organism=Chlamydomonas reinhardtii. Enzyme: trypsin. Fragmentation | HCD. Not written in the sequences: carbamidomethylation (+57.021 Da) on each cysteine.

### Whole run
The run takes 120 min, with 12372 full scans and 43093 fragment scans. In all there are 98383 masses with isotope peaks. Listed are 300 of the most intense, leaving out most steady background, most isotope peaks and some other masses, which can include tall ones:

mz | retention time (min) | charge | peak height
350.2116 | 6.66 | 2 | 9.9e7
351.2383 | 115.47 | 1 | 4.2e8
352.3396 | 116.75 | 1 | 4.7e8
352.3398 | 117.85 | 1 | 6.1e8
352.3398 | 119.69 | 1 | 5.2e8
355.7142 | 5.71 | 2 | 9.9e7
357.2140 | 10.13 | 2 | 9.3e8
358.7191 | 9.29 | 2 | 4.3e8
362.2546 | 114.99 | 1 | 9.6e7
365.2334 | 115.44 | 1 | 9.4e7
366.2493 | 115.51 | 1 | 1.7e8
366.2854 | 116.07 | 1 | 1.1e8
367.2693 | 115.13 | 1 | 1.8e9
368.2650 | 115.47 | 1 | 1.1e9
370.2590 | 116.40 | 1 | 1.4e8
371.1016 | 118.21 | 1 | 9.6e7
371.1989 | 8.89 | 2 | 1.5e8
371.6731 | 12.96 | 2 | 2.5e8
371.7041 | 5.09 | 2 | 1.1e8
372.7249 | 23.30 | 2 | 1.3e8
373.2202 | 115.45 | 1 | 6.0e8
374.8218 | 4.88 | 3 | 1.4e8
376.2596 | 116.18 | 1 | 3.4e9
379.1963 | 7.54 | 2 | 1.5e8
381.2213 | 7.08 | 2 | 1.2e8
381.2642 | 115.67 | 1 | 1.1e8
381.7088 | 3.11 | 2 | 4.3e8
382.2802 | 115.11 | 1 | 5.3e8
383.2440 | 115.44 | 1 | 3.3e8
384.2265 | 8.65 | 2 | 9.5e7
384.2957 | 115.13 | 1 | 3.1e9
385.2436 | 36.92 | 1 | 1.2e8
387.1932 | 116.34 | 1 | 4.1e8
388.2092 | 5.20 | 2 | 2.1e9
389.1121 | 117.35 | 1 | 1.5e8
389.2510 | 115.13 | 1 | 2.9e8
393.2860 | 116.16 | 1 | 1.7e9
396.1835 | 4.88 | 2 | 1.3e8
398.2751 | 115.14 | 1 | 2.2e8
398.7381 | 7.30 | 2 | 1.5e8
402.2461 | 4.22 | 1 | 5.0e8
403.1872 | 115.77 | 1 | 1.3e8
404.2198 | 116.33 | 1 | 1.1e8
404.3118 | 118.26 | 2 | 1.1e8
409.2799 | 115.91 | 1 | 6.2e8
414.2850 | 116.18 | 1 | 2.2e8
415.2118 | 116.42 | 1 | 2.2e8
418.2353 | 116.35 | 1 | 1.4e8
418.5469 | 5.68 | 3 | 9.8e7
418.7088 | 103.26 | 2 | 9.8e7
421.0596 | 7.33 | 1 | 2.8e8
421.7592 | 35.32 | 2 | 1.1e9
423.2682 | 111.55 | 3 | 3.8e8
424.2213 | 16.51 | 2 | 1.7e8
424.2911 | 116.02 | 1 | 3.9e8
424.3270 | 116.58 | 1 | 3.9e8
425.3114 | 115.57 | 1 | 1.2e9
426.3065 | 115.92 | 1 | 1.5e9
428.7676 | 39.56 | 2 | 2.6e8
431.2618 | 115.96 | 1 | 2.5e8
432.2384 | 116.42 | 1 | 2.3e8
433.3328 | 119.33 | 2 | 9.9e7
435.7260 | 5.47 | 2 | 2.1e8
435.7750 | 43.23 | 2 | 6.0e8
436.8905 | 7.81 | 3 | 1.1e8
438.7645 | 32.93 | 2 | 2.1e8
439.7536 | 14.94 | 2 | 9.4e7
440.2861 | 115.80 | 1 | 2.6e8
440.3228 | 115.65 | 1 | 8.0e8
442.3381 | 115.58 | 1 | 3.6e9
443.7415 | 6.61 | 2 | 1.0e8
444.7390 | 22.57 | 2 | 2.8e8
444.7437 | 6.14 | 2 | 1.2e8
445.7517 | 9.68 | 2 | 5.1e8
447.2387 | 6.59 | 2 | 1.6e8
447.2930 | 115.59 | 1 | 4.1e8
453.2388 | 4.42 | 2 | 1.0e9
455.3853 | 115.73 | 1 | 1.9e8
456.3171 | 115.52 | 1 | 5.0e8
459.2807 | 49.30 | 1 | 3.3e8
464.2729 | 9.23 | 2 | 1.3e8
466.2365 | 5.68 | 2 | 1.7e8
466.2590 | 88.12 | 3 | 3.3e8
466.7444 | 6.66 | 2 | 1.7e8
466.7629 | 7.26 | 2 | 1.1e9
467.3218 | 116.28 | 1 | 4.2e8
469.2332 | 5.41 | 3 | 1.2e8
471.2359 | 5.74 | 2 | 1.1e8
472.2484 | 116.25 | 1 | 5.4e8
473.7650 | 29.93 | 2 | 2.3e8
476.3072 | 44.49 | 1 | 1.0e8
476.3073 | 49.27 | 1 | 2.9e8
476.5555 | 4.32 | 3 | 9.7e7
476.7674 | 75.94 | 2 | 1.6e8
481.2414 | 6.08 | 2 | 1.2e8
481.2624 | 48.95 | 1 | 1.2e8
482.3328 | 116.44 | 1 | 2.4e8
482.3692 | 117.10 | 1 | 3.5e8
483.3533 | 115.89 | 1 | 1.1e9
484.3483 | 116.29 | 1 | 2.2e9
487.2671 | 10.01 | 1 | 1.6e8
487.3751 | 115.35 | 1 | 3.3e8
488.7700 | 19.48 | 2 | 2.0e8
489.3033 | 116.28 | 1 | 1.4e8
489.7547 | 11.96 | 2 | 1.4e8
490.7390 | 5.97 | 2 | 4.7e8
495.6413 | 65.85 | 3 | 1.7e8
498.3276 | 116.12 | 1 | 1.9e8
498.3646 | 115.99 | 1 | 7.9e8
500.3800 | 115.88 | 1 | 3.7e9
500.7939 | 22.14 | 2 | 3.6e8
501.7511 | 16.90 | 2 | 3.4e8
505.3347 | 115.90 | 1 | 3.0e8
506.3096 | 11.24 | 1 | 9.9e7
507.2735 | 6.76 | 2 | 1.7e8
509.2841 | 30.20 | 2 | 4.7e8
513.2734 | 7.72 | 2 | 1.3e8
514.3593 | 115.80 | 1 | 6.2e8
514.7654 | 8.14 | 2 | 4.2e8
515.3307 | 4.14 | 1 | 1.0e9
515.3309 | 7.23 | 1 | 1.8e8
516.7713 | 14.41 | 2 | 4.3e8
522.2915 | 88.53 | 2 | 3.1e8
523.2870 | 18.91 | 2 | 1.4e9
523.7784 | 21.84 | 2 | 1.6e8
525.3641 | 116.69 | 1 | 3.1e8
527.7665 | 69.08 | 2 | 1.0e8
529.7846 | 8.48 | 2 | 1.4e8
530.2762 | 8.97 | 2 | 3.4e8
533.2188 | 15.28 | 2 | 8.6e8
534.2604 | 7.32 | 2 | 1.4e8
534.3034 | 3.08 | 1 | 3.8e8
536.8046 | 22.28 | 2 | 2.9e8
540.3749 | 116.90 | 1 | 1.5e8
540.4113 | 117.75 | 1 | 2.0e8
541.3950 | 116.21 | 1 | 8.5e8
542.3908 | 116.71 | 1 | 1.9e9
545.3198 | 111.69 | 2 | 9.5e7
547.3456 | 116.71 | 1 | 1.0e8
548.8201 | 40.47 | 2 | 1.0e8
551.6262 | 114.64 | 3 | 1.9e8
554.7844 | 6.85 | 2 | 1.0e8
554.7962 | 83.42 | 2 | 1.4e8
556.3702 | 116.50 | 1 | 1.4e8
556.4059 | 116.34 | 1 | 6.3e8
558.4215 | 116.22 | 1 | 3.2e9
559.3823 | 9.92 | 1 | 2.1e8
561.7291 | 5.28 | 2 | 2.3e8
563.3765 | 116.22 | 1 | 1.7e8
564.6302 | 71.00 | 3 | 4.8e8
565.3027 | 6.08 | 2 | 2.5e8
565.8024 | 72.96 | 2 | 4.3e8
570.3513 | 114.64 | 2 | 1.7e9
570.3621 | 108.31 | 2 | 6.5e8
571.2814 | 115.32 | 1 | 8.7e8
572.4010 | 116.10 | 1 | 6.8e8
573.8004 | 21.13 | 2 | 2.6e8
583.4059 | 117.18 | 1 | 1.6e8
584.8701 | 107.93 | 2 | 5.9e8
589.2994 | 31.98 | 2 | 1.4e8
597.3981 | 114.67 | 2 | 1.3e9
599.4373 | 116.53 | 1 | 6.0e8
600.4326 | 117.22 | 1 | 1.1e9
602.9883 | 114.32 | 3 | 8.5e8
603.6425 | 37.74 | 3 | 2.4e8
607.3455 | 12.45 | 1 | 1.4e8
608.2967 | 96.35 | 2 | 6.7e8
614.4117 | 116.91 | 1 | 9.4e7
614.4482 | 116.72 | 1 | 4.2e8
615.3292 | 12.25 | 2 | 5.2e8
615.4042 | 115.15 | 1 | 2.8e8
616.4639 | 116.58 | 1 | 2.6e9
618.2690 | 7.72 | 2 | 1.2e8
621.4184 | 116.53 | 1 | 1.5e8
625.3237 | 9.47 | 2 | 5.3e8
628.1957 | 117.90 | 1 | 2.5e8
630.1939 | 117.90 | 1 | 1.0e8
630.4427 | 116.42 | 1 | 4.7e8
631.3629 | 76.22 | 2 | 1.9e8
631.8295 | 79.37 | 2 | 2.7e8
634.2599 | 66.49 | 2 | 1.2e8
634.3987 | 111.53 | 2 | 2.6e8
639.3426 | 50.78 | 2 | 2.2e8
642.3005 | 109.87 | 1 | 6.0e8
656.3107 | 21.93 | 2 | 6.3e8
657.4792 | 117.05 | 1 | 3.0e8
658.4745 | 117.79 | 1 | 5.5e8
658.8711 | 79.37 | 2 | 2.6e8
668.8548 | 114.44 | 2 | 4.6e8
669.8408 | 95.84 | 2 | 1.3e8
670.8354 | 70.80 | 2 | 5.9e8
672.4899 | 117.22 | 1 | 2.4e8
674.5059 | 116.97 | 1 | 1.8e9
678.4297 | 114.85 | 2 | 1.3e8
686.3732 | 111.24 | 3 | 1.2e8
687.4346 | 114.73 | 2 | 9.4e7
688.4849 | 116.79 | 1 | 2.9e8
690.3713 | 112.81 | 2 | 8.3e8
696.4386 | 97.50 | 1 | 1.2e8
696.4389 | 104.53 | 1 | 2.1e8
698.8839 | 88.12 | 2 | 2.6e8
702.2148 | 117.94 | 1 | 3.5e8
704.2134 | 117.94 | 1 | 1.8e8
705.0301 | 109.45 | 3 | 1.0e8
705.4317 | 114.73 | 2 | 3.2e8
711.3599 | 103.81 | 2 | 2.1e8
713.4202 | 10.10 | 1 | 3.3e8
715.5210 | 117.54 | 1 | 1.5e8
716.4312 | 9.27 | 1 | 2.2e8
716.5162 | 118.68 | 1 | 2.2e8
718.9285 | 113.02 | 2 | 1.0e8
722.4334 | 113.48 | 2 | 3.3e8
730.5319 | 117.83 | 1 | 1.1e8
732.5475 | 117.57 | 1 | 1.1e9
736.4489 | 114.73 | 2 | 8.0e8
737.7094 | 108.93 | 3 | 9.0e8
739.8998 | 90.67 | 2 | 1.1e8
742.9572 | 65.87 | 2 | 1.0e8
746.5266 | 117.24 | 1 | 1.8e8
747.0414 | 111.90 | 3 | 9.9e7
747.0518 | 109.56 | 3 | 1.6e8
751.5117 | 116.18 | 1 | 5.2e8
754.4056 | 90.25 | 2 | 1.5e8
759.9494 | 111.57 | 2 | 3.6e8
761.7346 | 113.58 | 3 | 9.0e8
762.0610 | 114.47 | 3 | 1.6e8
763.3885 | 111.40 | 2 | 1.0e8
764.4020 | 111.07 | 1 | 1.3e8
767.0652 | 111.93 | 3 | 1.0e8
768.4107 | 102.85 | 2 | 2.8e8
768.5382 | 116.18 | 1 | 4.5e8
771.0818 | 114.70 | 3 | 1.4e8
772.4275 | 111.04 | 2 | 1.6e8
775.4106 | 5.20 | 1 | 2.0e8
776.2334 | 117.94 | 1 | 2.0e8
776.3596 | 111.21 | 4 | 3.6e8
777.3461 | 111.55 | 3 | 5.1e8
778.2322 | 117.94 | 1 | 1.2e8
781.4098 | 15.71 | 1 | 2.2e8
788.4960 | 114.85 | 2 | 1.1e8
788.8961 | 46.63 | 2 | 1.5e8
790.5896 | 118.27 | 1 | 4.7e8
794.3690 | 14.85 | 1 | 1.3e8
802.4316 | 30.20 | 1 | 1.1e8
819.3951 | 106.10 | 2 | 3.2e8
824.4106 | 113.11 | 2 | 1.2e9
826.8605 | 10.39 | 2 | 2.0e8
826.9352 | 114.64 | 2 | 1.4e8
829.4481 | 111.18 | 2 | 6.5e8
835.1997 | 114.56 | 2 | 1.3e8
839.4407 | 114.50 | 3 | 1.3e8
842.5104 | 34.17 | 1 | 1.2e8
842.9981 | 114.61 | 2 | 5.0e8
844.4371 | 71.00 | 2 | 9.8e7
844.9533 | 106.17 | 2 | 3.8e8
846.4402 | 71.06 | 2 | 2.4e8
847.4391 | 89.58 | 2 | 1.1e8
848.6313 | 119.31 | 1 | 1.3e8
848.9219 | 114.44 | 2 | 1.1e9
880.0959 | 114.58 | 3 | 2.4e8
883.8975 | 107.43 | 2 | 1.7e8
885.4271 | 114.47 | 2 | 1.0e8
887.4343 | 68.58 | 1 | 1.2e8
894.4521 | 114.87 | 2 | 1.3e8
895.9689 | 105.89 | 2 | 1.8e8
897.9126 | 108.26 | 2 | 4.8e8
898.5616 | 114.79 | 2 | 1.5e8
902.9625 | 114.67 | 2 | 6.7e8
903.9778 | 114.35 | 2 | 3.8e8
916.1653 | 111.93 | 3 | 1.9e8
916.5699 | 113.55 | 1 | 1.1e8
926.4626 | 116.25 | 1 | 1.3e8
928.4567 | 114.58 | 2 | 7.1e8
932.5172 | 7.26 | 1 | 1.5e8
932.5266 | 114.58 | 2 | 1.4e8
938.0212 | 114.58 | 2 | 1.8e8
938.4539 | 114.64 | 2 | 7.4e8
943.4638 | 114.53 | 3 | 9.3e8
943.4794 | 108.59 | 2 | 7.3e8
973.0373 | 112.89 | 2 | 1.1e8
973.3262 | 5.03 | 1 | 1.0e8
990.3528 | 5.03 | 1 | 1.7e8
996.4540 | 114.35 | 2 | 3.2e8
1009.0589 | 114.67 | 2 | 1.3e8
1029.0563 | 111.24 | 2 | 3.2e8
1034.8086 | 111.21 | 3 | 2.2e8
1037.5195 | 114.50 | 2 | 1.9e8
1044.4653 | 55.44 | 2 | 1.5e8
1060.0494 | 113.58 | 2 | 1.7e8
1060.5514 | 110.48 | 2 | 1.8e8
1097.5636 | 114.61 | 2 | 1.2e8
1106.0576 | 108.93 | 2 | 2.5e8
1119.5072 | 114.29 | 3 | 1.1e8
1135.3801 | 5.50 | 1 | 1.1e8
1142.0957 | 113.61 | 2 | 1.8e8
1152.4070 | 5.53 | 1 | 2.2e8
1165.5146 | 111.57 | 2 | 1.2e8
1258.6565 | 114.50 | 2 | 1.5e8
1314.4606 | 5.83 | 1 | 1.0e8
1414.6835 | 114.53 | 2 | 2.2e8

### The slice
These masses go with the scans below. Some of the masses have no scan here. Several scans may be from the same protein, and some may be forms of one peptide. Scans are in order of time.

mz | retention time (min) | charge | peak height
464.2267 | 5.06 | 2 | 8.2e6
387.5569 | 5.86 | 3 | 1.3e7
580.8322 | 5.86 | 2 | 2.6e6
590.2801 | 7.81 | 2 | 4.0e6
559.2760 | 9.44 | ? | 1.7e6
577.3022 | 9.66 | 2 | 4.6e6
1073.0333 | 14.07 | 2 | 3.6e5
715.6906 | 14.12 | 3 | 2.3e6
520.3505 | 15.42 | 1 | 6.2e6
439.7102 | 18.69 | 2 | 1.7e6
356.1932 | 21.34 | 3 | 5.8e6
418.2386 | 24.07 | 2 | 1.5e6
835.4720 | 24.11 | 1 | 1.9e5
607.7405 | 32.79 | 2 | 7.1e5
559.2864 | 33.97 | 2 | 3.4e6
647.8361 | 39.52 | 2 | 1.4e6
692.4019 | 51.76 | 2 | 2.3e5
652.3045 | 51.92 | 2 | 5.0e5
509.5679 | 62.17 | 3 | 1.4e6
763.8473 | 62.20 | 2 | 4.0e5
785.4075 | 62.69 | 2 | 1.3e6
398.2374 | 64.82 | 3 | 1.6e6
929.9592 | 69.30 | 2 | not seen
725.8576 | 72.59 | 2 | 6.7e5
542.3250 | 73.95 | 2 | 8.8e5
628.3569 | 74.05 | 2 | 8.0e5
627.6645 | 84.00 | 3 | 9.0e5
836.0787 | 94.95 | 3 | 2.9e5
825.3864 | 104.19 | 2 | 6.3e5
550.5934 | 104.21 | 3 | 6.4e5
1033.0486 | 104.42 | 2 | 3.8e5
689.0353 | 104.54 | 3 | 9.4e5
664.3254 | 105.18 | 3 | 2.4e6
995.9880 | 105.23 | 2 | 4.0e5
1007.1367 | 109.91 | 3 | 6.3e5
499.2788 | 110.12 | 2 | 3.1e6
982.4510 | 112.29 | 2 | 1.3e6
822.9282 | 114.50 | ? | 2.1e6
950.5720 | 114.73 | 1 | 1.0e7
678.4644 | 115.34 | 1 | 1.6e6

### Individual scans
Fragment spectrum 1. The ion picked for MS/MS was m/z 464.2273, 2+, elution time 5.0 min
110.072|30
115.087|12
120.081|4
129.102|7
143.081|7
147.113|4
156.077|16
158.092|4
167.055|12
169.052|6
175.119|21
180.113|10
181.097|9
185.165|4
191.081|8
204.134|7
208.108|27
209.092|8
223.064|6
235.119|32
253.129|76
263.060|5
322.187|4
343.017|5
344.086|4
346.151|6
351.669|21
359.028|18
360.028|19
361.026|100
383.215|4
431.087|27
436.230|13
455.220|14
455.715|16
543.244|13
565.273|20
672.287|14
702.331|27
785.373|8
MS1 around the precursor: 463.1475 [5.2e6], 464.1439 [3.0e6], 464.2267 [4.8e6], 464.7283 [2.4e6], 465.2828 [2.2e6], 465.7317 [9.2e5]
Peptide matches:
#1 AALECAHR, 99%
Protein: S-(hydroxymethyl)glutathione dehydrogenase (CHLRE_12g543350v5, A0A2K3D6Q9)
Peak annotations: y1 at 175.119 | y3 at 383.215 | y4 at 543.244 | y5 at 672.287 | y6 at 785.373 | b2 at 143.081 | y1-NH3 at 158.092 | a2 at 115.087 | prec-H2O^2+ at 455.220 | prec-NH3^2+ at 455.715 | Imm-H at 110.072

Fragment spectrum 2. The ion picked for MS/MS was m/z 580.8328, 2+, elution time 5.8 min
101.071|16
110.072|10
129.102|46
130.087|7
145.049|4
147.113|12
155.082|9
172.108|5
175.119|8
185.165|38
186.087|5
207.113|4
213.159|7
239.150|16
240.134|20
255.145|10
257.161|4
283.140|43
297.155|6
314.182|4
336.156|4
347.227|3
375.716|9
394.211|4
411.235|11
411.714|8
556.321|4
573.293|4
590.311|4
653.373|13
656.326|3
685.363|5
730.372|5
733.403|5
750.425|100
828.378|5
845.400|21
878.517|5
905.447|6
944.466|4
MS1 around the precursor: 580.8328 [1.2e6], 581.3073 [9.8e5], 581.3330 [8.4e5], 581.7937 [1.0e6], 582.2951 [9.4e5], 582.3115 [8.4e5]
Peptide matches:
#1 PGQKPPPVQGR, 90%
Peak annotations: y1 at 175.119 | y5 at 556.321 | y6 at 653.373 | y7 at 750.425 | y7^2+ at 375.716 | y8 at 878.517 | b2 at 155.082 | b3 at 283.140 | b4 at 411.235 | y7-NH3 at 733.403 | b4-NH3 at 394.211 | b7-NH3 at 685.363 | a3 at 255.145 | internal GQ at 186.087 | internal QK at 257.161 | internal GQK at 314.182 | Imm-Q at 101.071

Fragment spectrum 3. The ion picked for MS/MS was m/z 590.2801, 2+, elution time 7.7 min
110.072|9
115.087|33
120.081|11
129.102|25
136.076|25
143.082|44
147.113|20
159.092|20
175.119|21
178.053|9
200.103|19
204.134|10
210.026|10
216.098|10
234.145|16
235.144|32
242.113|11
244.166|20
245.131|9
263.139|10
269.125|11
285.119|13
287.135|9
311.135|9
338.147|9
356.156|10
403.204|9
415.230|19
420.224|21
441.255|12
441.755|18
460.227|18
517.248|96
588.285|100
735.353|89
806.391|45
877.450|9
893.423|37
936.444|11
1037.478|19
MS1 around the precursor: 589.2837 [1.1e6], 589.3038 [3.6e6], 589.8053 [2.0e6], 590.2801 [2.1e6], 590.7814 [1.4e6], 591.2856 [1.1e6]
Peptide matches:
#1 AAGSSAFAGGGGGGR, 99%
Protein: Ion transport domain-containing protein (CHLRE_09g397142v5, A0A2K3DEN8)
Peak annotations: y1 at 175.119 | y5 at 403.204 | y6 at 460.227 | y7 at 517.248 | y8 at 588.285 | y9 at 735.353 | y10 at 806.391 | y11 at 893.423 | y13 at 1037.478 | b2 at 143.082 | b3 at 200.103 | b4 at 287.135 | b4-H2O at 269.125 | b5-H2O at 356.156 | a2 at 115.087 | internal AGS at 216.098 | Imm-F at 120.081

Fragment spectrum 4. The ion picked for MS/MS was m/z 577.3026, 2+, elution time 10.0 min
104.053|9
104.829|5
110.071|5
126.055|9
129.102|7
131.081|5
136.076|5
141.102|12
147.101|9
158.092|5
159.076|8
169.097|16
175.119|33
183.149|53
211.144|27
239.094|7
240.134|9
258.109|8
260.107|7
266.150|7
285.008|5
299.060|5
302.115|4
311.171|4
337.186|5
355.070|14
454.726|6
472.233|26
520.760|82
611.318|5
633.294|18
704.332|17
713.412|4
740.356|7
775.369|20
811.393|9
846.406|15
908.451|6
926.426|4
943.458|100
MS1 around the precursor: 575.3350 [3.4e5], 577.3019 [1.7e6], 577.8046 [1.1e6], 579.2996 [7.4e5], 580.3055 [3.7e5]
Peptide matches:
#1 LPPAAAGSAQDR, 99%
Protein: Ion transport domain-containing protein (CHLRE_09g397142v5, A0A2K3DEN8)
Peak annotations: y1 at 175.119 | y6 at 633.294 | y7 at 704.332 | y8 at 775.369 | y9 at 846.406 | y10 at 943.458 | y10^2+ at 472.233 | y11^2+ at 520.760 | b2 at 211.144 | y1-NH3 at 158.092 | y10-NH3 at 926.426 | a2 at 183.149 | internal SA-CO at 131.081 | internal PA-CO at 141.102 | internal SA at 159.076 | internal PA at 169.097 | internal PAA at 240.134 | internal PPA at 266.150 | internal PAAA at 311.171 | internal PPAA at 337.186

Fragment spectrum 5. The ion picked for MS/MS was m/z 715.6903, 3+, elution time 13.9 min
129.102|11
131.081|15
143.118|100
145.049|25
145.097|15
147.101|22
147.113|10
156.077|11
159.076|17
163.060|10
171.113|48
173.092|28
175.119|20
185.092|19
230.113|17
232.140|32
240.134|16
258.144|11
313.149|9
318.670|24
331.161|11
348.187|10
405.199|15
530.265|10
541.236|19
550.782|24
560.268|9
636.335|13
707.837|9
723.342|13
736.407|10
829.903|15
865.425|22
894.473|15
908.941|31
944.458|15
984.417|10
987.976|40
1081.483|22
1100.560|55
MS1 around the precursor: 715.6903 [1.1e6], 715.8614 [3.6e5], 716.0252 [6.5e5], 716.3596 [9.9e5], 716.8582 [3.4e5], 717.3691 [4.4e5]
Peptide matches:
#1 AVSASAGRPPVAPSSSNSSSSGGK, 99%
Protein: Ion transport domain-containing protein (CHLRE_09g397142v5, A0A2K3DEN8)
Peak annotations: y1 at 147.113 | y3^2+ at 131.081 | y4 at 348.187 | y11 at 984.417 | y12 at 1081.483 | y12^2+ at 541.236 | y16^2+ at 723.342 | y18^2+ at 829.903 | y19^2+ at 865.425 | y20^2+ at 908.941 | y21^2+ at 944.458 | y22^2+ at 987.976 | b2 at 171.113 | b3 at 258.144 | b10 at 894.473 | y1-H2O at 129.102 | y4-NH3 at 331.161 | b3-H2O at 240.134 | a2 at 143.118 | internal SA at 159.076 | internal PS at 185.092 | internal ASA at 230.113

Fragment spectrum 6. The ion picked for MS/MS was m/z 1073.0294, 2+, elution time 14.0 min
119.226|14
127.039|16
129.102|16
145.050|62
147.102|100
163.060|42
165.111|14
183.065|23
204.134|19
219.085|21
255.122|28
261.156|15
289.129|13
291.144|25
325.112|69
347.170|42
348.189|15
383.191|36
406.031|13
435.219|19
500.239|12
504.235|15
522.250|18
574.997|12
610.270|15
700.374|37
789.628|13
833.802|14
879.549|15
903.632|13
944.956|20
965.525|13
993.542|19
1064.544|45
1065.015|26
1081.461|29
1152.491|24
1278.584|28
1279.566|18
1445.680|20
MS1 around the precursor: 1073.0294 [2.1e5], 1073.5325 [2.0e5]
Peptide matches:
#1 AVSASAGRPPVAPSSSNSSSSGGK, 90%
Protein: Ion transport domain-containing protein (CHLRE_09g397142v5, A0A2K3DEN8)
Peak annotations: y2 at 204.134 | y3 at 261.156 | y4 at 348.189 | y5 at 435.219 | y6 at 522.250 | y12 at 1081.461 | y13 at 1152.491 | y16 at 1445.680 | b8 at 700.374 | b11 at 993.542 | y1-H2O at 129.102 | y6-H2O at 504.235

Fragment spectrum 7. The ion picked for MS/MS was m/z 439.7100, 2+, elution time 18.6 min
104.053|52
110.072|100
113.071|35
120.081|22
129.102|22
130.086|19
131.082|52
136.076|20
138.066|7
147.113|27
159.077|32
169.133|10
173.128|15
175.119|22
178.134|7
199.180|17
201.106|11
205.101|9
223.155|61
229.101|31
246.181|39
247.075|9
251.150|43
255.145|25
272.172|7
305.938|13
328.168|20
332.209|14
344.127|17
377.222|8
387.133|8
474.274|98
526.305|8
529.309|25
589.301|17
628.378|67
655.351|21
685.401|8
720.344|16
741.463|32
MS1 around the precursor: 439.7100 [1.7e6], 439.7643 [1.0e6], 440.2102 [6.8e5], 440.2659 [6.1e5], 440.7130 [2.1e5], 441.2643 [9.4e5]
Peptide matches:
#1 GTMDPMVK, 99%
Protein: Ion transport domain-containing protein (CHLRE_09g397142v5, A0A2K3DEN8)
Peak annotations: y1 at 147.113 | y2 at 246.181 | y3 at 377.222 | y4 at 474.274 | y5 at 589.301 | y6 at 720.344 | b2 at 159.077 | y1-H2O at 129.102 | y1-NH3 at 130.086 | b4-H2O at 387.133 | a2 at 131.082 | internal PMV at 328.168 | internal MDP at 344.127 | Imm-M at 104.053

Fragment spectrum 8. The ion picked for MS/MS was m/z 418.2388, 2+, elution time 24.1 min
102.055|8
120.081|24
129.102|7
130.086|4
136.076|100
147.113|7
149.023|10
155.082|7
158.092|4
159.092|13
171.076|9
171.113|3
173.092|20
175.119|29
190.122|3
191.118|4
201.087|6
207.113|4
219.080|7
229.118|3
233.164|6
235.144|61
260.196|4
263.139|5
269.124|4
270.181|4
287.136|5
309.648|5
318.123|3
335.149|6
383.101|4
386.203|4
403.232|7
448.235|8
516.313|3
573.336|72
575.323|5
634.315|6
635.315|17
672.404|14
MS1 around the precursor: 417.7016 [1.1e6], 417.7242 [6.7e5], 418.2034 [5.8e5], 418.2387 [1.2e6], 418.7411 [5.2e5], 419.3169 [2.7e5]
Peptide matches:
#1 YVGLVER, 99%
Protein: Ion transport domain-containing protein (CHLRE_09g397142v5, A0A2K3DEN8)
Peak annotations: y1 at 175.119 | y3 at 403.232 | y4 at 516.313 | y5 at 573.336 | y6 at 672.404 | b2 at 263.139 | y1-NH3 at 158.092 | y2-NH3 at 287.136 | y3-NH3 at 386.203 | a2 at 235.144 | internal GL at 171.113 | internal VE at 229.118 | internal VGL at 270.181 | Imm-E at 102.055 | Imm-Y at 136.076

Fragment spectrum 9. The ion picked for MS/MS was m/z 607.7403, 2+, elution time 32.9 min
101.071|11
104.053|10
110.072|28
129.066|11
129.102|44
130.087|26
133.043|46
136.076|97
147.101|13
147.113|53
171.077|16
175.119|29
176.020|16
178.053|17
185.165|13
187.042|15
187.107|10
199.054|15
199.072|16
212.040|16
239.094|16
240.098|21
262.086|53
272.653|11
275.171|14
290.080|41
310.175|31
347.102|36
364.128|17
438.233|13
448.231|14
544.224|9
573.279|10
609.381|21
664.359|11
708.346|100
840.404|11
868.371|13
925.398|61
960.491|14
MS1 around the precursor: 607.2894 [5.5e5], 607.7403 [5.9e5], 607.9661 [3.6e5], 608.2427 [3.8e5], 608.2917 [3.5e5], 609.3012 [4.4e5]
Peptide matches:
#1 CEGCPYSWR, 99%
Protein: Flagellar associated protein (CHLRE_02g077800v5, A0A2K3E0C1)
Peak annotations: y1 at 175.119 | y3 at 448.231 | y5 at 708.346 | y6 at 868.371 | y7 at 925.398 | b2 at 290.080 | b3 at 347.102 | a1 at 133.043 | a2 at 262.086 | Imm-Y at 136.076

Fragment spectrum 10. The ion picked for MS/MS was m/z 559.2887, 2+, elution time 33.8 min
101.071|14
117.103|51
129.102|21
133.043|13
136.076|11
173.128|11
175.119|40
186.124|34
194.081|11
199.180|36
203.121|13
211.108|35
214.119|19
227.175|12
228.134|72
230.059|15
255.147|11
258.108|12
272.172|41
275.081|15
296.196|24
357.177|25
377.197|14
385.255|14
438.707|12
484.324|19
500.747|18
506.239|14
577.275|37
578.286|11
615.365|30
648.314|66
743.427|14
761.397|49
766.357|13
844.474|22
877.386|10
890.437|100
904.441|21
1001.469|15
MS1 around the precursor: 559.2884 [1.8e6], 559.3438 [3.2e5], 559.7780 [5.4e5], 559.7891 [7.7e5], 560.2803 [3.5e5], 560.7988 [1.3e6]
Peptide matches:
#1 VQELAAEMAR, 99%
Protein: Ion transport domain-containing protein (CHLRE_09g397142v5, A0A2K3DEN8)
Peak annotations: y1 at 175.119 | y3 at 377.197 | y4 at 506.239 | y5 at 577.275 | y6 at 648.314 | y7 at 761.397 | y8 at 890.437 | b2 at 228.134 | b3 at 357.177 | y9-NH3 at 1001.469 | y9-H2O^2+ at 500.747 | b2-NH3 at 211.108 | internal QE at 258.108 | Imm-Q at 101.071

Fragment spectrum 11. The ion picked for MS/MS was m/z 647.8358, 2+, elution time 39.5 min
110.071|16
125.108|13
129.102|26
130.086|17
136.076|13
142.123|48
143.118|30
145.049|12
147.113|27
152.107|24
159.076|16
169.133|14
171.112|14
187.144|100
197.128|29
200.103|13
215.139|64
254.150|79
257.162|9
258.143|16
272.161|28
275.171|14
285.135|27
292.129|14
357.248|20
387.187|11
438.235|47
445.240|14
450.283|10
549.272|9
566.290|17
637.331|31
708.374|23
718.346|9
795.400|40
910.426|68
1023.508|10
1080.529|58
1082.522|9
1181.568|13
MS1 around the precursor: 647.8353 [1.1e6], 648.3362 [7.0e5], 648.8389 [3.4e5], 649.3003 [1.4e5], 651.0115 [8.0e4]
Peptide matches:
#1 LTGLDSAAQYQK, 99%
Protein: Ion transport domain-containing protein (CHLRE_09g397142v5, A0A2K3DEN8)
Peak annotations: y1 at 147.113 | y2 at 275.171 | y3 at 438.235 | y4 at 566.290 | y5 at 637.331 | y6 at 708.374 | y7 at 795.400 | y8 at 910.426 | y9 at 1023.508 | y10 at 1080.529 | b2 at 215.139 | b3 at 272.161 | y1-H2O at 129.102 | y1-NH3 at 130.086 | y2-H2O at 257.162 | y2-NH3 at 258.143 | y4-NH3 at 549.272 | b2-H2O at 197.128 | b3-H2O at 254.150 | a2 at 187.144 | internal GL-CO at 143.118 | internal TG at 159.076 | internal GL at 171.112 | internal AQ at 200.103 | internal QY at 292.129 | internal TGLD at 387.187 | Imm-Y at 136.076

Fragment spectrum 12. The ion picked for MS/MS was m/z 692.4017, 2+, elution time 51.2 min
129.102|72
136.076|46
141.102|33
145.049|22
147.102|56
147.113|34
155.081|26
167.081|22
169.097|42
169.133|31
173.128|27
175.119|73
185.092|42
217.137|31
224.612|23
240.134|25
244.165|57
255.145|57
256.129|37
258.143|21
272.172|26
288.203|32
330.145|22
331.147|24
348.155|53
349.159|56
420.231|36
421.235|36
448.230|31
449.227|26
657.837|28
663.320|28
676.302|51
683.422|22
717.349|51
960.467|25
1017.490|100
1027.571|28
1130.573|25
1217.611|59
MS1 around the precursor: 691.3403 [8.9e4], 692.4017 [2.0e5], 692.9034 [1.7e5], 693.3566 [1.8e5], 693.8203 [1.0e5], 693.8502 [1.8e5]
Peptide matches:
#1 KEVQQQIELLR, 65%
#2 other, 35%
Protein: Ion transport domain-containing protein (CHLRE_09g397142v5, A0A2K3DEN8), if the peptide is right
Peak annotations: y1 at 175.119 | y2 at 288.203 | y8 at 1027.571 | b2 at 258.143 | b2-H2O at 240.134

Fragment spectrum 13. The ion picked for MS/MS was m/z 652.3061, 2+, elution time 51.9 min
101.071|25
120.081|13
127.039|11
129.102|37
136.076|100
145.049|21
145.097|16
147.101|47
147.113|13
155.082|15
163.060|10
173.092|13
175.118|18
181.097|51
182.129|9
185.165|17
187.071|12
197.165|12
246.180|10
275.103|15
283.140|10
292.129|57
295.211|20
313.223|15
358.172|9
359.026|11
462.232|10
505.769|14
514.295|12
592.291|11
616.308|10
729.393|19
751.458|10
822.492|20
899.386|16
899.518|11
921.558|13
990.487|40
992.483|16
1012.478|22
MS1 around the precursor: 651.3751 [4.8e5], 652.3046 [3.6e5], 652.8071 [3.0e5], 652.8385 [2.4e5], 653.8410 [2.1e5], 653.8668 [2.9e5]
Peptide matches:
#1 YQIFCTGEASK, 90%
Protein: PAS domain-containing protein (CHLRE_13g586700v5, A0A2K3D0S4)
Peak annotations: y1 at 147.113 | y6 at 592.291 | y8 at 899.386 | y9 at 1012.478 | b2 at 292.129 | y1-H2O at 129.102 | b2-NH3 at 275.103 | Imm-Q at 101.071 | Imm-F at 120.081 | Imm-Y at 136.076

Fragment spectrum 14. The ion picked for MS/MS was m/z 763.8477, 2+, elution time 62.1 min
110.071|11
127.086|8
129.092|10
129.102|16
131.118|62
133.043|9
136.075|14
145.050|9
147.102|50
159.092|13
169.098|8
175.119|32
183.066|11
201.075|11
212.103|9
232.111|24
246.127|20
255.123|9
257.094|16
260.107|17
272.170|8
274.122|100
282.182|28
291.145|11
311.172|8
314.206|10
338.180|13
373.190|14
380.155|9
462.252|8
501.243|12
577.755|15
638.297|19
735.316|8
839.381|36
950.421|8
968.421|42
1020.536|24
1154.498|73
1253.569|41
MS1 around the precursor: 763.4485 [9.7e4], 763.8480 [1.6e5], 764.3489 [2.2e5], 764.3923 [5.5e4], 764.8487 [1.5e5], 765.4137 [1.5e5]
Peptide matches:
#1 LCVWESNHYYR, 99%
Protein: Ion transport domain-containing protein (CHLRE_09g397142v5, A0A2K3DEN8)
Peak annotations: y1 at 175.119 | y2 at 338.180 | y3 at 501.243 | y4 at 638.297 | y6 at 839.381 | y7 at 968.421 | y8 at 1154.498 | y8^2+ at 577.755 | y9 at 1253.569 | b2 at 274.122 | b3 at 373.190 | y5-NH3 at 735.316 | y7-H2O at 950.421 | a2 at 246.127 | internal CV-CO at 232.111 | internal CV at 260.107 | Imm-H at 110.071 | Imm-C(cam) at 133.043 | Imm-Y at 136.075 | Imm-W at 159.092

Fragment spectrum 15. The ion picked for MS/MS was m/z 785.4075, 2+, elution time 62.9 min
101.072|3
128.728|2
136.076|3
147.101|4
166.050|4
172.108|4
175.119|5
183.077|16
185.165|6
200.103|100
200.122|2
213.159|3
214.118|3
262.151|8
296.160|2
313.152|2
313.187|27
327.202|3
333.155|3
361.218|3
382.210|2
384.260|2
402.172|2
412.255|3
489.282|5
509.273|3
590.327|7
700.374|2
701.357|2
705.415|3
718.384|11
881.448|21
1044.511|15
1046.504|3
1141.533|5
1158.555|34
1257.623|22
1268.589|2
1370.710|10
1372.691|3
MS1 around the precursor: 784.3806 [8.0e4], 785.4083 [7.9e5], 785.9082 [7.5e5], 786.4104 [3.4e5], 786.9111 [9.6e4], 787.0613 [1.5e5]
Peptide matches:
#1 AQIVNYYQTQVSR, 99%
Protein: Ion transport domain-containing protein (CHLRE_09g397142v5, A0A2K3DEN8)
Peak annotations: y1 at 175.119 | y2 at 262.151 | y3 at 361.218 | y4 at 489.282 | y5 at 590.327 | y6 at 718.384 | y7 at 881.448 | y8 at 1044.511 | y9 at 1158.555 | y10 at 1257.623 | y11 at 1370.710 | b2 at 200.103 | b3 at 313.187 | b4 at 412.255 | y6-H2O at 700.374 | y6-NH3 at 701.357 | y9-NH3 at 1141.533 | b2-NH3 at 183.077 | b3-NH3 at 296.160 | b5-NH3 at 509.273 | a2 at 172.108 | a4 at 384.260 | internal IV-CO at 185.165 | internal IV at 213.159 | internal VN at 214.118 | internal IVN at 327.202 | Imm-Q at 101.072 | Imm-Y at 136.076

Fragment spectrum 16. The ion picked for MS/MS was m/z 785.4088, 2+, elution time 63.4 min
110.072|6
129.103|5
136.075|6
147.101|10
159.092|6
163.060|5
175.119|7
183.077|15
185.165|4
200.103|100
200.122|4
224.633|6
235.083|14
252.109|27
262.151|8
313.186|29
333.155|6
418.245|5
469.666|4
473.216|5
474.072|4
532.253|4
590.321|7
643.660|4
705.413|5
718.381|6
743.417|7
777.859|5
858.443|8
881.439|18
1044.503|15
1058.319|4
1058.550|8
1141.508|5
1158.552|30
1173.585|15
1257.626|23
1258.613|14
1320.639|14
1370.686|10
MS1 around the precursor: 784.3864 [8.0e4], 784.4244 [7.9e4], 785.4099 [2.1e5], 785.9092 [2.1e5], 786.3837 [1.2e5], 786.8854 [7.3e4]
The same precursor as scan 15. Shared peaks include scan 15's y2, y5, y6, y7, y8, y9, y10 and y11.
Peptide matches:
#1 AQIVNYYQTQVSR, 99%
Protein: Ion transport domain-containing protein (CHLRE_09g397142v5, A0A2K3DEN8)
Peak annotations: y1 at 175.119 | y2 at 262.151 | y5 at 590.321 | y6 at 718.381 | y7 at 881.439 | y8 at 1044.503 | y9 at 1158.552 | y10 at 1257.626 | y11 at 1370.686 | b2 at 200.103 | b3 at 313.186 | y9-NH3 at 1141.508 | b2-NH3 at 183.077 | Imm-Y at 136.075
Looks chimeric with: NHFDSLDQVNNLR [z=2] - b2 at 252.109 | y6 at 743.417 | y7 at 858.443 | y9 at 1058.550 | y10 at 1173.585

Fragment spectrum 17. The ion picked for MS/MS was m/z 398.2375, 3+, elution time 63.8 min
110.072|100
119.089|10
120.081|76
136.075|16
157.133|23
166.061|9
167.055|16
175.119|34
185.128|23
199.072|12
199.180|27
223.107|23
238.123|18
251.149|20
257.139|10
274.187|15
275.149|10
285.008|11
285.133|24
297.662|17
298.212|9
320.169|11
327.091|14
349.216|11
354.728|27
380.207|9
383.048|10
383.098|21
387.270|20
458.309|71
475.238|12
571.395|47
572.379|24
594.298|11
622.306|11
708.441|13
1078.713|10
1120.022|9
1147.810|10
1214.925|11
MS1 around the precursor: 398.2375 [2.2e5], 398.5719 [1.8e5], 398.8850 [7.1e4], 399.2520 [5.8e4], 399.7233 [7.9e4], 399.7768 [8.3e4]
Peptide matches:
#1 FHSLHLALVR, 99%
Protein: Ion transport domain-containing protein (CHLRE_09g397142v5, A0A2K3DEN8)
Peak annotations: y1 at 175.119 | y2 at 274.187 | y3 at 387.270 | y4 at 458.309 | y5 at 571.395 | y6 at 708.441 | y6^2+ at 354.728 | b2 at 285.133 | b5 at 622.306 | a2 at 257.139 | internal LA-CO at 157.133 | internal LA at 185.128 | internal LH at 251.149 | internal LAL at 298.212 | internal HSLH at 475.238 | Imm-H at 110.072 | Imm-F at 120.081

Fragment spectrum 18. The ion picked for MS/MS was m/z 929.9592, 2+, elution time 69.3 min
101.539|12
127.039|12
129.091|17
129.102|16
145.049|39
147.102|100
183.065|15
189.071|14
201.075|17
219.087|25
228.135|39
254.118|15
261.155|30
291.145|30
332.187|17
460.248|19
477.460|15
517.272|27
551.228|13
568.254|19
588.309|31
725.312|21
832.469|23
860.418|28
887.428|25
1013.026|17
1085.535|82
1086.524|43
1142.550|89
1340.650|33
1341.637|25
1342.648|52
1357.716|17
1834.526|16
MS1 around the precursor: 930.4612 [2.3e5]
Peptide matches:
#1 GMAGSLSLGPGAGSGAAGGAAGGK, 90%
Protein: Ion transport domain-containing protein (CHLRE_09g397142v5, A0A2K3DEN8)
Peak annotations: y3 at 261.155 | y4 at 332.187 | y6 at 460.248 | y7 at 517.272 | y8 at 588.309 | y12 at 860.418 | y15 at 1085.535 | y16 at 1142.550 | b2 at 189.071 | b17 at 1342.648 | y1-H2O at 129.102

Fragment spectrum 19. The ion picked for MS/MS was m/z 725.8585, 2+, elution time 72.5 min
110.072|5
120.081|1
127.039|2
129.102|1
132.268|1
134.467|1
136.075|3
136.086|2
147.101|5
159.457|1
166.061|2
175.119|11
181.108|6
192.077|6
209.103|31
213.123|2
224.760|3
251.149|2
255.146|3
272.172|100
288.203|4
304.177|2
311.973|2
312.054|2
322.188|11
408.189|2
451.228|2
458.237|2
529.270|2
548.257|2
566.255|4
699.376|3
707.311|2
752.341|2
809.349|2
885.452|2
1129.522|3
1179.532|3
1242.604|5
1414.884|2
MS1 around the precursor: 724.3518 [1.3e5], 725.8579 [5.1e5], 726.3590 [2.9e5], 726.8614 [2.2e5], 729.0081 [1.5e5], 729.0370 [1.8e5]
Peptide matches:
#1 AHLEDWGLAADPR, 99%
Protein: Ion transport domain-containing protein (CHLRE_09g397142v5, A0A2K3DEN8)
Peak annotations: y1 at 175.119 | y2 at 272.172 | y4 at 458.237 | y5 at 529.270 | y7 at 699.376 | y8 at 885.452 | y10 at 1129.522 | y11 at 1242.604 | b2 at 209.103 | b3 at 322.188 | b4 at 451.228 | b5 at 566.255 | b6 at 752.341 | b7 at 809.349 | b11 at 1179.532 | y2-NH3 at 255.146 | b3-H2O at 304.177 | a2 at 181.108 | internal HL at 251.149 | Imm-H at 110.072

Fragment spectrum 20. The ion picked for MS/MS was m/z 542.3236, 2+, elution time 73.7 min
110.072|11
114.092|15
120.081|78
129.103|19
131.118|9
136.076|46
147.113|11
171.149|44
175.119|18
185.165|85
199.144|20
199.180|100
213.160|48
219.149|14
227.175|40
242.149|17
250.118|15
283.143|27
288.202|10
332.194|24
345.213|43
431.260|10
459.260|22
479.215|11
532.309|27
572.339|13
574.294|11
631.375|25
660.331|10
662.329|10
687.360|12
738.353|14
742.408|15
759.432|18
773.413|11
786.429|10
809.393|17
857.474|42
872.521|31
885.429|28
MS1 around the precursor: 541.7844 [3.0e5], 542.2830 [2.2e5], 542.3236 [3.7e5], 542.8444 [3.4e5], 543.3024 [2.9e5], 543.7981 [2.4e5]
Peptide matches:
#1 IIAVDINPTK, 99%
Protein: S-(hydroxymethyl)glutathione dehydrogenase (CHLRE_12g543350v5, A0A2K3D6Q9)
Peak annotations: y1 at 147.113 | y3 at 345.213 | y4 at 459.260 | y5 at 572.339 | y6 at 687.360 | y7 at 786.429 | y8 at 857.474 | b2 at 227.175 | y1-H2O at 129.103 | a2 at 199.180
Looks chimeric with: LVIQVTVGQK [z=2] - b2 at 213.160 | y3 at 332.194 | y4 at 431.260 | y5 at 532.309 | y6 at 631.375 | y7 at 759.432 | y8 at 872.521

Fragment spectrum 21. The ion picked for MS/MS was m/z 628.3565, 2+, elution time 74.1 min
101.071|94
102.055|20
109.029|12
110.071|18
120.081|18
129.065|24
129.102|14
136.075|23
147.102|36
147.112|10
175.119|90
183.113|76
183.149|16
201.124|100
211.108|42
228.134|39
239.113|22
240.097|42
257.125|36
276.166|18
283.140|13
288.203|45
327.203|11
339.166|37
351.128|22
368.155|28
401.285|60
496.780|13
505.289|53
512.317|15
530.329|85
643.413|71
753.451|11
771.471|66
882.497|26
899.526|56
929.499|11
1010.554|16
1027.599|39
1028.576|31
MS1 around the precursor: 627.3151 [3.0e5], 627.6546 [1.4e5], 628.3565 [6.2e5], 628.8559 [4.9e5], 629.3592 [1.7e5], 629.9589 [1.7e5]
Peptide matches:
#1 EVQQQIELLR, 99%
Protein: Ion transport domain-containing protein (CHLRE_09g397142v5, A0A2K3DEN8)
Peak annotations: y1 at 175.119 | y2 at 288.203 | y3 at 401.285 | y4 at 530.329 | y5 at 643.413 | y6 at 771.471 | y7 at 899.526 | y4-H2O at 512.317 | y7-NH3 at 882.497 | y8-NH3 at 1010.554 | y8-H2O^2+ at 505.289 | b2-H2O at 211.108 | b3-H2O at 339.166 | a1 at 102.055 | a2 at 201.124 | internal VQ at 228.134 | internal QQ at 257.125 | Imm-Q at 101.071

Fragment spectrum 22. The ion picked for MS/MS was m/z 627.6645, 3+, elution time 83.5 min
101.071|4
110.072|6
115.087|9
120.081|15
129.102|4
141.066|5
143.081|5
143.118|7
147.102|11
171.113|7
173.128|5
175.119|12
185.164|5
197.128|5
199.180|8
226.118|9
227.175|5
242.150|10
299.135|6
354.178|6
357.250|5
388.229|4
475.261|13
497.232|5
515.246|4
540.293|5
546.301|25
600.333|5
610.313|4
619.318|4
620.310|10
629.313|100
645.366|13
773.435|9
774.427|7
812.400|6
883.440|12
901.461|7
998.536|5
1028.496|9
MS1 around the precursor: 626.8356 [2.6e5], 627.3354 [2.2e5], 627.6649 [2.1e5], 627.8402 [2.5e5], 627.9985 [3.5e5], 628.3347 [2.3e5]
Peptide matches:
#1 GGASAFAHLAPQQVASGGVR, 90%
Protein: Ion transport domain-containing protein (CHLRE_09g397142v5, A0A2K3DEN8)
Peak annotations: y1 at 175.119 | y4 at 388.229 | y5 at 475.261 | y6 at 546.301 | y7 at 645.366 | y10 at 998.536 | b9 at 812.400 | b10 at 883.440 | internal PQQ at 354.178 | Imm-Q at 101.071 | Imm-H at 110.072 | Imm-F at 120.081

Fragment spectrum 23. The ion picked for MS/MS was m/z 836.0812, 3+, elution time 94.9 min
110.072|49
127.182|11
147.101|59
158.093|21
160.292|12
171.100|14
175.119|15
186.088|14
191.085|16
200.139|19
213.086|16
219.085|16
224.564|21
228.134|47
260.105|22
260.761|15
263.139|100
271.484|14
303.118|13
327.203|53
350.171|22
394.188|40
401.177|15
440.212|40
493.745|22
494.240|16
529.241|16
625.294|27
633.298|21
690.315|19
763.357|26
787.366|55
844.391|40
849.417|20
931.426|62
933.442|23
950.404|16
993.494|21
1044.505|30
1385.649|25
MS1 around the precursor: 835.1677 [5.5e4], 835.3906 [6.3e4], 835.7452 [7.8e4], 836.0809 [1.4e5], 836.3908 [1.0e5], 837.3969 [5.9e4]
Peptide matches:
#1 NAPDLNPAGGGGVAGNVISGPGGGGGGGSGK via the M+1 peak, 90%
Protein: Ion transport domain-containing protein (CHLRE_09g397142v5, A0A2K3DEN8)
Peak annotations: y9 at 633.298 | y10 at 690.315 | y11 at 787.366 | y11^2+ at 394.188 | y12 at 844.391 | y13 at 931.426 | y14 at 1044.505 | b2 at 186.088 | b6 at 625.294 | a2 at 158.093 | internal GVA at 228.134 | internal NVI at 327.203 | internal PDLN at 440.212

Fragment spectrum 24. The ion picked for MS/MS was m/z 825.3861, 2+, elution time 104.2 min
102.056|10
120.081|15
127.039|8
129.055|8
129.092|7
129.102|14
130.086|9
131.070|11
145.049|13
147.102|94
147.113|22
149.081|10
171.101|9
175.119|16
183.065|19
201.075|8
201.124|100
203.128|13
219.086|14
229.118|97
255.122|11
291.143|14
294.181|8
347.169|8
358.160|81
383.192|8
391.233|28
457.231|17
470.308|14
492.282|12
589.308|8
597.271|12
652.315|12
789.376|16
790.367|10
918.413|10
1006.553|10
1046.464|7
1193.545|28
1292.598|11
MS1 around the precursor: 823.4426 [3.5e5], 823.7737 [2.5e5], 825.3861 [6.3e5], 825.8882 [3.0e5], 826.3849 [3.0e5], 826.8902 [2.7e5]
Peptide matches:
#1 DLEVFQEHCTPFK, 99%
Protein: Ion transport domain-containing protein (CHLRE_09g397142v5, A0A2K3DEN8)
Peak annotations: y1 at 147.113 | y2 at 294.181 | y3 at 391.233 | y4 at 492.282 | y5 at 652.315 | y6 at 789.376 | y7 at 918.413 | y8 at 1046.464 | y9 at 1193.545 | y9^2+ at 597.271 | y10 at 1292.598 | b2 at 229.118 | b3 at 358.160 | b4 at 457.231 | y1-H2O at 129.102 | y1-NH3 at 130.086 | a2 at 201.124 | Imm-E at 102.056 | Imm-F at 120.081

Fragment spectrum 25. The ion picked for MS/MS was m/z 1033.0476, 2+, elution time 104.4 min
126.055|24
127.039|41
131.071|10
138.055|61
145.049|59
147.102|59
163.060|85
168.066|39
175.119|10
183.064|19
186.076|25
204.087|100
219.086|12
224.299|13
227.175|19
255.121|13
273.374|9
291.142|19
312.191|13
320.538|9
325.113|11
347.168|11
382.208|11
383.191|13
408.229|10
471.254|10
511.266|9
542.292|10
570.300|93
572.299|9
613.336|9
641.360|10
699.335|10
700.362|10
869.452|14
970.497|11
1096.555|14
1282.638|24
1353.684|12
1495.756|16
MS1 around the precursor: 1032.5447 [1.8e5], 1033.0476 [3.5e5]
Peptide matches:
#1 SAAVAAVAAAGGAGAVAVEPPSGGR via the M+1 peak, 85%
#2 other, 15%
Protein: Ion transport domain-containing protein (CHLRE_09g397142v5, A0A2K3DEN8)
Peak annotations: y1 at 175.119 | y6 at 570.300 | y7 at 699.335 | y9 at 869.452 | b6 at 471.254 | b8 at 641.360 | b15 at 1096.555 | b5-H2O at 382.208

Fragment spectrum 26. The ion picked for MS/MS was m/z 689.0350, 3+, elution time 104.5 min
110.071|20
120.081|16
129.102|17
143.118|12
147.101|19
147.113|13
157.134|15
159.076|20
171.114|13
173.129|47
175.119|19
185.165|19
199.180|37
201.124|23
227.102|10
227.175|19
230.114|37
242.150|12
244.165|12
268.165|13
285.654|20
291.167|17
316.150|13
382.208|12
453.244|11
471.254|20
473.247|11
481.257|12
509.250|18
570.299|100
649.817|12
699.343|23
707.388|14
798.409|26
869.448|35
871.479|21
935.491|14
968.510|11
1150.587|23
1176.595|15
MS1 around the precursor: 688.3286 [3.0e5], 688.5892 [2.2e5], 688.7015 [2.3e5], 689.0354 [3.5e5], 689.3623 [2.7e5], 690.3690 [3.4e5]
Peptide matches:
#1 SAAVAAVAAAGGAGAVAVEPPSGGR via the M+1 peak, 90%
Protein: Ion transport domain-containing protein (CHLRE_09g397142v5, A0A2K3DEN8)
Peak annotations: y1 at 175.119 | y5 at 473.247 | y6 at 570.299 | y6^2+ at 285.654 | y7 at 699.343 | y8 at 798.409 | y9 at 869.448 | b2 at 159.076 | b3 at 230.114 | b6 at 471.254 | b13 at 968.510 | y13-NH3 at 1150.587 | b5-H2O at 382.208 | b6-H2O at 453.244 | internal AV-CO at 143.118 | internal AV at 171.114 | internal EP at 227.102 | internal AAV at 242.150

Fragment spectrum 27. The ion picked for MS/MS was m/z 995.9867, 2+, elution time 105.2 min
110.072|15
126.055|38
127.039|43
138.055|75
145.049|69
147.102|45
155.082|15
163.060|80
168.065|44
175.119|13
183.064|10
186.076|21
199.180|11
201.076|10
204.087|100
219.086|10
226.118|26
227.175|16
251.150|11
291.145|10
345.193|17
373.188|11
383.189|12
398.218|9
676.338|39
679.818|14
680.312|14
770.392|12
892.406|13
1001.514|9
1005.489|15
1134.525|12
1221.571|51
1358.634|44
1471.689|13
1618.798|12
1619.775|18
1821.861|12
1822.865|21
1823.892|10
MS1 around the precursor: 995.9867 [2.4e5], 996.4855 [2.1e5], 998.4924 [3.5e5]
Peptide matches:
#1 GPAFFLHSELTDSAASGQR, 99%
Protein: Ion transport domain-containing protein (CHLRE_09g397142v5, A0A2K3DEN8)
Peak annotations: y1 at 175.119 | y7 at 676.338 | y9 at 892.406 | y10 at 1005.489 | y11 at 1134.525 | y12 at 1221.571 | y13 at 1358.634 | y13^2+ at 679.818 | y14 at 1471.689 | y15 at 1618.798 | b2 at 155.082 | b3 at 226.118 | b4 at 373.188 | b7 at 770.392 | a4 at 345.193 | internal FLH at 398.218 | Imm-H at 110.072

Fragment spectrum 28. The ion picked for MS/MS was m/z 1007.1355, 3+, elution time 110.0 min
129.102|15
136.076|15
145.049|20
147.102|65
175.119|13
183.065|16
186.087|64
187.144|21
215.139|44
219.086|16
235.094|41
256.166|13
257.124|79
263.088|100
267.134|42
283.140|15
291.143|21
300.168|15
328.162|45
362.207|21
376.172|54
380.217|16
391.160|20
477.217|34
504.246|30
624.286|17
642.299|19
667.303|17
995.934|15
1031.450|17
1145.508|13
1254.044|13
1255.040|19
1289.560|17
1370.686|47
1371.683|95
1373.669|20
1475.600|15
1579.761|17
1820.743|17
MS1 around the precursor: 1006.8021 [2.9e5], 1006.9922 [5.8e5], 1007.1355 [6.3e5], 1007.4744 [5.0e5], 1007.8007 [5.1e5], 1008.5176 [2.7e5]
Peptide matches:
#1 QAAGLNGSSGGGGAAGGSGGGGAGGSGGSGGSSPDKRR via the M+2 peak, 30%
#2 QAAGLN[Deamidated]GSSGGGGAAGGSGGGGAGGSGGSGGSSPDKRR via the M+1 peak, 10%
#3 other, 60%
Either deamidation, or the instrument picked a heavier isotope.
Protein: Ion transport domain-containing protein (CHLRE_09g397142v5, A0A2K3DEN8), if the peptide is right
Peak annotations, taking the likeliest candidate: y1 at 175.119 | b4 at 328.162 | a4 at 300.168

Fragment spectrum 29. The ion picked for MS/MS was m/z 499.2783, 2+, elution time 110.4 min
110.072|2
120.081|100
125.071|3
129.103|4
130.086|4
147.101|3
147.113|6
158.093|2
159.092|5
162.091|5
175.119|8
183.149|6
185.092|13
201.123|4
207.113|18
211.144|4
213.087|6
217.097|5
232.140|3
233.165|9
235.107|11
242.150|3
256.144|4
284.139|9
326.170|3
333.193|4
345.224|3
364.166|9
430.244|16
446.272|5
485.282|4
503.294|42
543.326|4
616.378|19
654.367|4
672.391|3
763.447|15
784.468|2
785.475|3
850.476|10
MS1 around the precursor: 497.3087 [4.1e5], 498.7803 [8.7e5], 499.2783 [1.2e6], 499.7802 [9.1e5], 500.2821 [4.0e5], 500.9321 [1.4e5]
Peptide matches:
#1 FSFLGTIGR, 99%
Protein: Ion transport domain-containing protein (CHLRE_09g397142v5, A0A2K3DEN8)
Peak annotations: y1 at 175.119 | y2 at 232.140 | y3 at 345.224 | y4 at 446.272 | y5 at 503.294 | y6 at 616.378 | y7 at 763.447 | y8 at 850.476 | b2 at 235.107 | y1-NH3 at 158.093 | y5-H2O at 485.282 | b2-H2O at 217.097 | b3-H2O at 364.166 | a2 at 207.113 | Imm-F at 120.081

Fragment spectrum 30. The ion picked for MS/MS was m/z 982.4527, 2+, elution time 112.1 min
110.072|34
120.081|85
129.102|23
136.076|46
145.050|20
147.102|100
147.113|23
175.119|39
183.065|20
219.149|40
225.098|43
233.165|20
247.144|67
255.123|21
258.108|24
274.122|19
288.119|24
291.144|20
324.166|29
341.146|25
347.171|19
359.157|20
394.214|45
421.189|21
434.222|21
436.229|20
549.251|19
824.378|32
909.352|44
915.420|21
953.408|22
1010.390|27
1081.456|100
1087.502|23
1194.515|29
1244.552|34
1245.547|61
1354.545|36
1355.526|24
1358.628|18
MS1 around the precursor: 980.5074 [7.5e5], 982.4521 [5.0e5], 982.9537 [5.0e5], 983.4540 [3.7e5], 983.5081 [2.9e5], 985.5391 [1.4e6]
Peptide matches:
#1 AGETFTLYGAEGFADATDK, 90%
Protein: Ion transport domain-containing protein (CHLRE_09g397142v5, A0A2K3DEN8)
Peak annotations: y1 at 147.113 | y4 at 434.222 | y5 at 549.251 | y8 at 824.378 | y12 at 1244.552 | b3 at 258.108 | b4 at 359.157 | y1-H2O at 129.102 | b4-H2O at 341.146 | internal GET at 288.119 | Imm-F at 120.081 | Imm-Y at 136.076

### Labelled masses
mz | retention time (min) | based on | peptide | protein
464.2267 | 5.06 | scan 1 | AALECAHR | S-(hydroxymethyl)glutathione dehydrogenase (A0A2K3D6Q9)
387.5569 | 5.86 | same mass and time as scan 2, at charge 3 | PGQKPPPVQGR | -
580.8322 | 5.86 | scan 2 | PGQKPPPVQGR | -
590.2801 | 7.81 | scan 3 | AAGSSAFAGGGGGGR | Ion transport domain-containing protein (A0A2K3DEN8)
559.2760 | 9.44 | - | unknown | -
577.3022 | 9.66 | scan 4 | LPPAAAGSAQDR | Ion transport domain-containing protein (A0A2K3DEN8)
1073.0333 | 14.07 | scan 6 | AVSASAGRPPVAPSSSNSSSSGGK | Ion transport domain-containing protein (A0A2K3DEN8)
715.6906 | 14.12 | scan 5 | AVSASAGRPPVAPSSSNSSSSGGK | Ion transport domain-containing protein (A0A2K3DEN8)
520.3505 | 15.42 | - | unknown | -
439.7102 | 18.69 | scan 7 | GTMDPMVK | Ion transport domain-containing protein (A0A2K3DEN8)
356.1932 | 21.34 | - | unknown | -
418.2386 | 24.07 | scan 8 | YVGLVER | Ion transport domain-containing protein (A0A2K3DEN8)
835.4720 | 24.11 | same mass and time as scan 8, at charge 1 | YVGLVER | Ion transport domain-containing protein (A0A2K3DEN8)
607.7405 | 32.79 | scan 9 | CEGCPYSWR | Flagellar associated protein (A0A2K3E0C1)
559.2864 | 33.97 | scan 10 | VQELAAEMAR | Ion transport domain-containing protein (A0A2K3DEN8)
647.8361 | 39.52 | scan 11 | LTGLDSAAQYQK | Ion transport domain-containing protein (A0A2K3DEN8)
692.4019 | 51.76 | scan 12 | KEVQQQIELLR (uncertain) | Ion transport domain-containing protein (A0A2K3DEN8), if the peptide is right
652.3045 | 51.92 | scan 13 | YQIFCTGEASK | PAS domain-containing protein (A0A2K3D0S4)
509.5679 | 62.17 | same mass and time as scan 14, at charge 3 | LCVWESNHYYR | Ion transport domain-containing protein (A0A2K3DEN8)
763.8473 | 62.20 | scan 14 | LCVWESNHYYR | Ion transport domain-containing protein (A0A2K3DEN8)
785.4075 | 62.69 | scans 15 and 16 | AQIVNYYQTQVSR | Ion transport domain-containing protein (A0A2K3DEN8)
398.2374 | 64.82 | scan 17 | FHSLHLALVR | Ion transport domain-containing protein (A0A2K3DEN8)
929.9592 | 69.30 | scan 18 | GMAGSLSLGPGAGSGAAGGAAGGK | Ion transport domain-containing protein (A0A2K3DEN8)
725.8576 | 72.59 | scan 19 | AHLEDWGLAADPR | Ion transport domain-containing protein (A0A2K3DEN8)
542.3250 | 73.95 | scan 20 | IIAVDINPTK | S-(hydroxymethyl)glutathione dehydrogenase (A0A2K3D6Q9)
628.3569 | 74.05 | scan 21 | EVQQQIELLR | Ion transport domain-containing protein (A0A2K3DEN8)
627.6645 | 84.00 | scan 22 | GGASAFAHLAPQQVASGGVR | Ion transport domain-containing protein (A0A2K3DEN8)
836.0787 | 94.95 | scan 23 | NAPDLNPAGGGGVAGNVISGPGGGGGGGSGK via the M+1 peak | Ion transport domain-containing protein (A0A2K3DEN8)
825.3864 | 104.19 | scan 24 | DLEVFQEHCTPFK | Ion transport domain-containing protein (A0A2K3DEN8)
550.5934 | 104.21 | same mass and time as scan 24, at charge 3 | DLEVFQEHCTPFK | Ion transport domain-containing protein (A0A2K3DEN8)
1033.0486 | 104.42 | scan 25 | SAAVAAVAAAGGAGAVAVEPPSGGR via the M+1 peak | Ion transport domain-containing protein (A0A2K3DEN8)
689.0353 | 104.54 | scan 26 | SAAVAAVAAAGGAGAVAVEPPSGGR via the M+1 peak | Ion transport domain-containing protein (A0A2K3DEN8)
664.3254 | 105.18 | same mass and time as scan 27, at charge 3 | GPAFFLHSELTDSAASGQR | Ion transport domain-containing protein (A0A2K3DEN8)
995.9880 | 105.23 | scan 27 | GPAFFLHSELTDSAASGQR | Ion transport domain-containing protein (A0A2K3DEN8)
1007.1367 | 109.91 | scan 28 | QAAGLNGSSGGGGAAGGSGGGGAGGSGGSGGSSPDKRR via the M+2 peak (only a guess) | Ion transport domain-containing protein (A0A2K3DEN8), if the peptide is right
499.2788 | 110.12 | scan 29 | FSFLGTIGR | Ion transport domain-containing protein (A0A2K3DEN8)
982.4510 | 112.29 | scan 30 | AGETFTLYGAEGFADATDK | Ion transport domain-containing protein (A0A2K3DEN8)
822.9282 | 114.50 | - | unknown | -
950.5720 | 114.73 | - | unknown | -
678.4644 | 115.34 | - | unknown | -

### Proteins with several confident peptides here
- Scans 1 and 20: 2 peptides of S-(hydroxymethyl)glutathione dehydrogenase (CHLRE_12g543350v5, A0A2K3D6Q9). These scans cover residues 227-236 and 285-292 of its 382 residues.
- Scans 3, 4, 5, 6, 7, 8, 10, 11, 14, 15, 16, 17, 18, 19, 21, 22, 23, 24, 25, 26, 27, 29 and 30: 20 peptides of Ion transport domain-containing protein (CHLRE_09g397142v5, A0A2K3DEN8). These scans cover residues 248-272, 365-379, 449-461, 476-525, 601-630, 684-707, 716-725, 914-923, 933-939, 1019-1026, 1254-1266, 1485-1496, 1673-1693, 1753-1765, 1833-1842, 1863-1882 and 2131-2154 of its 2340 residues. Scans 12 and 28 may belong here too.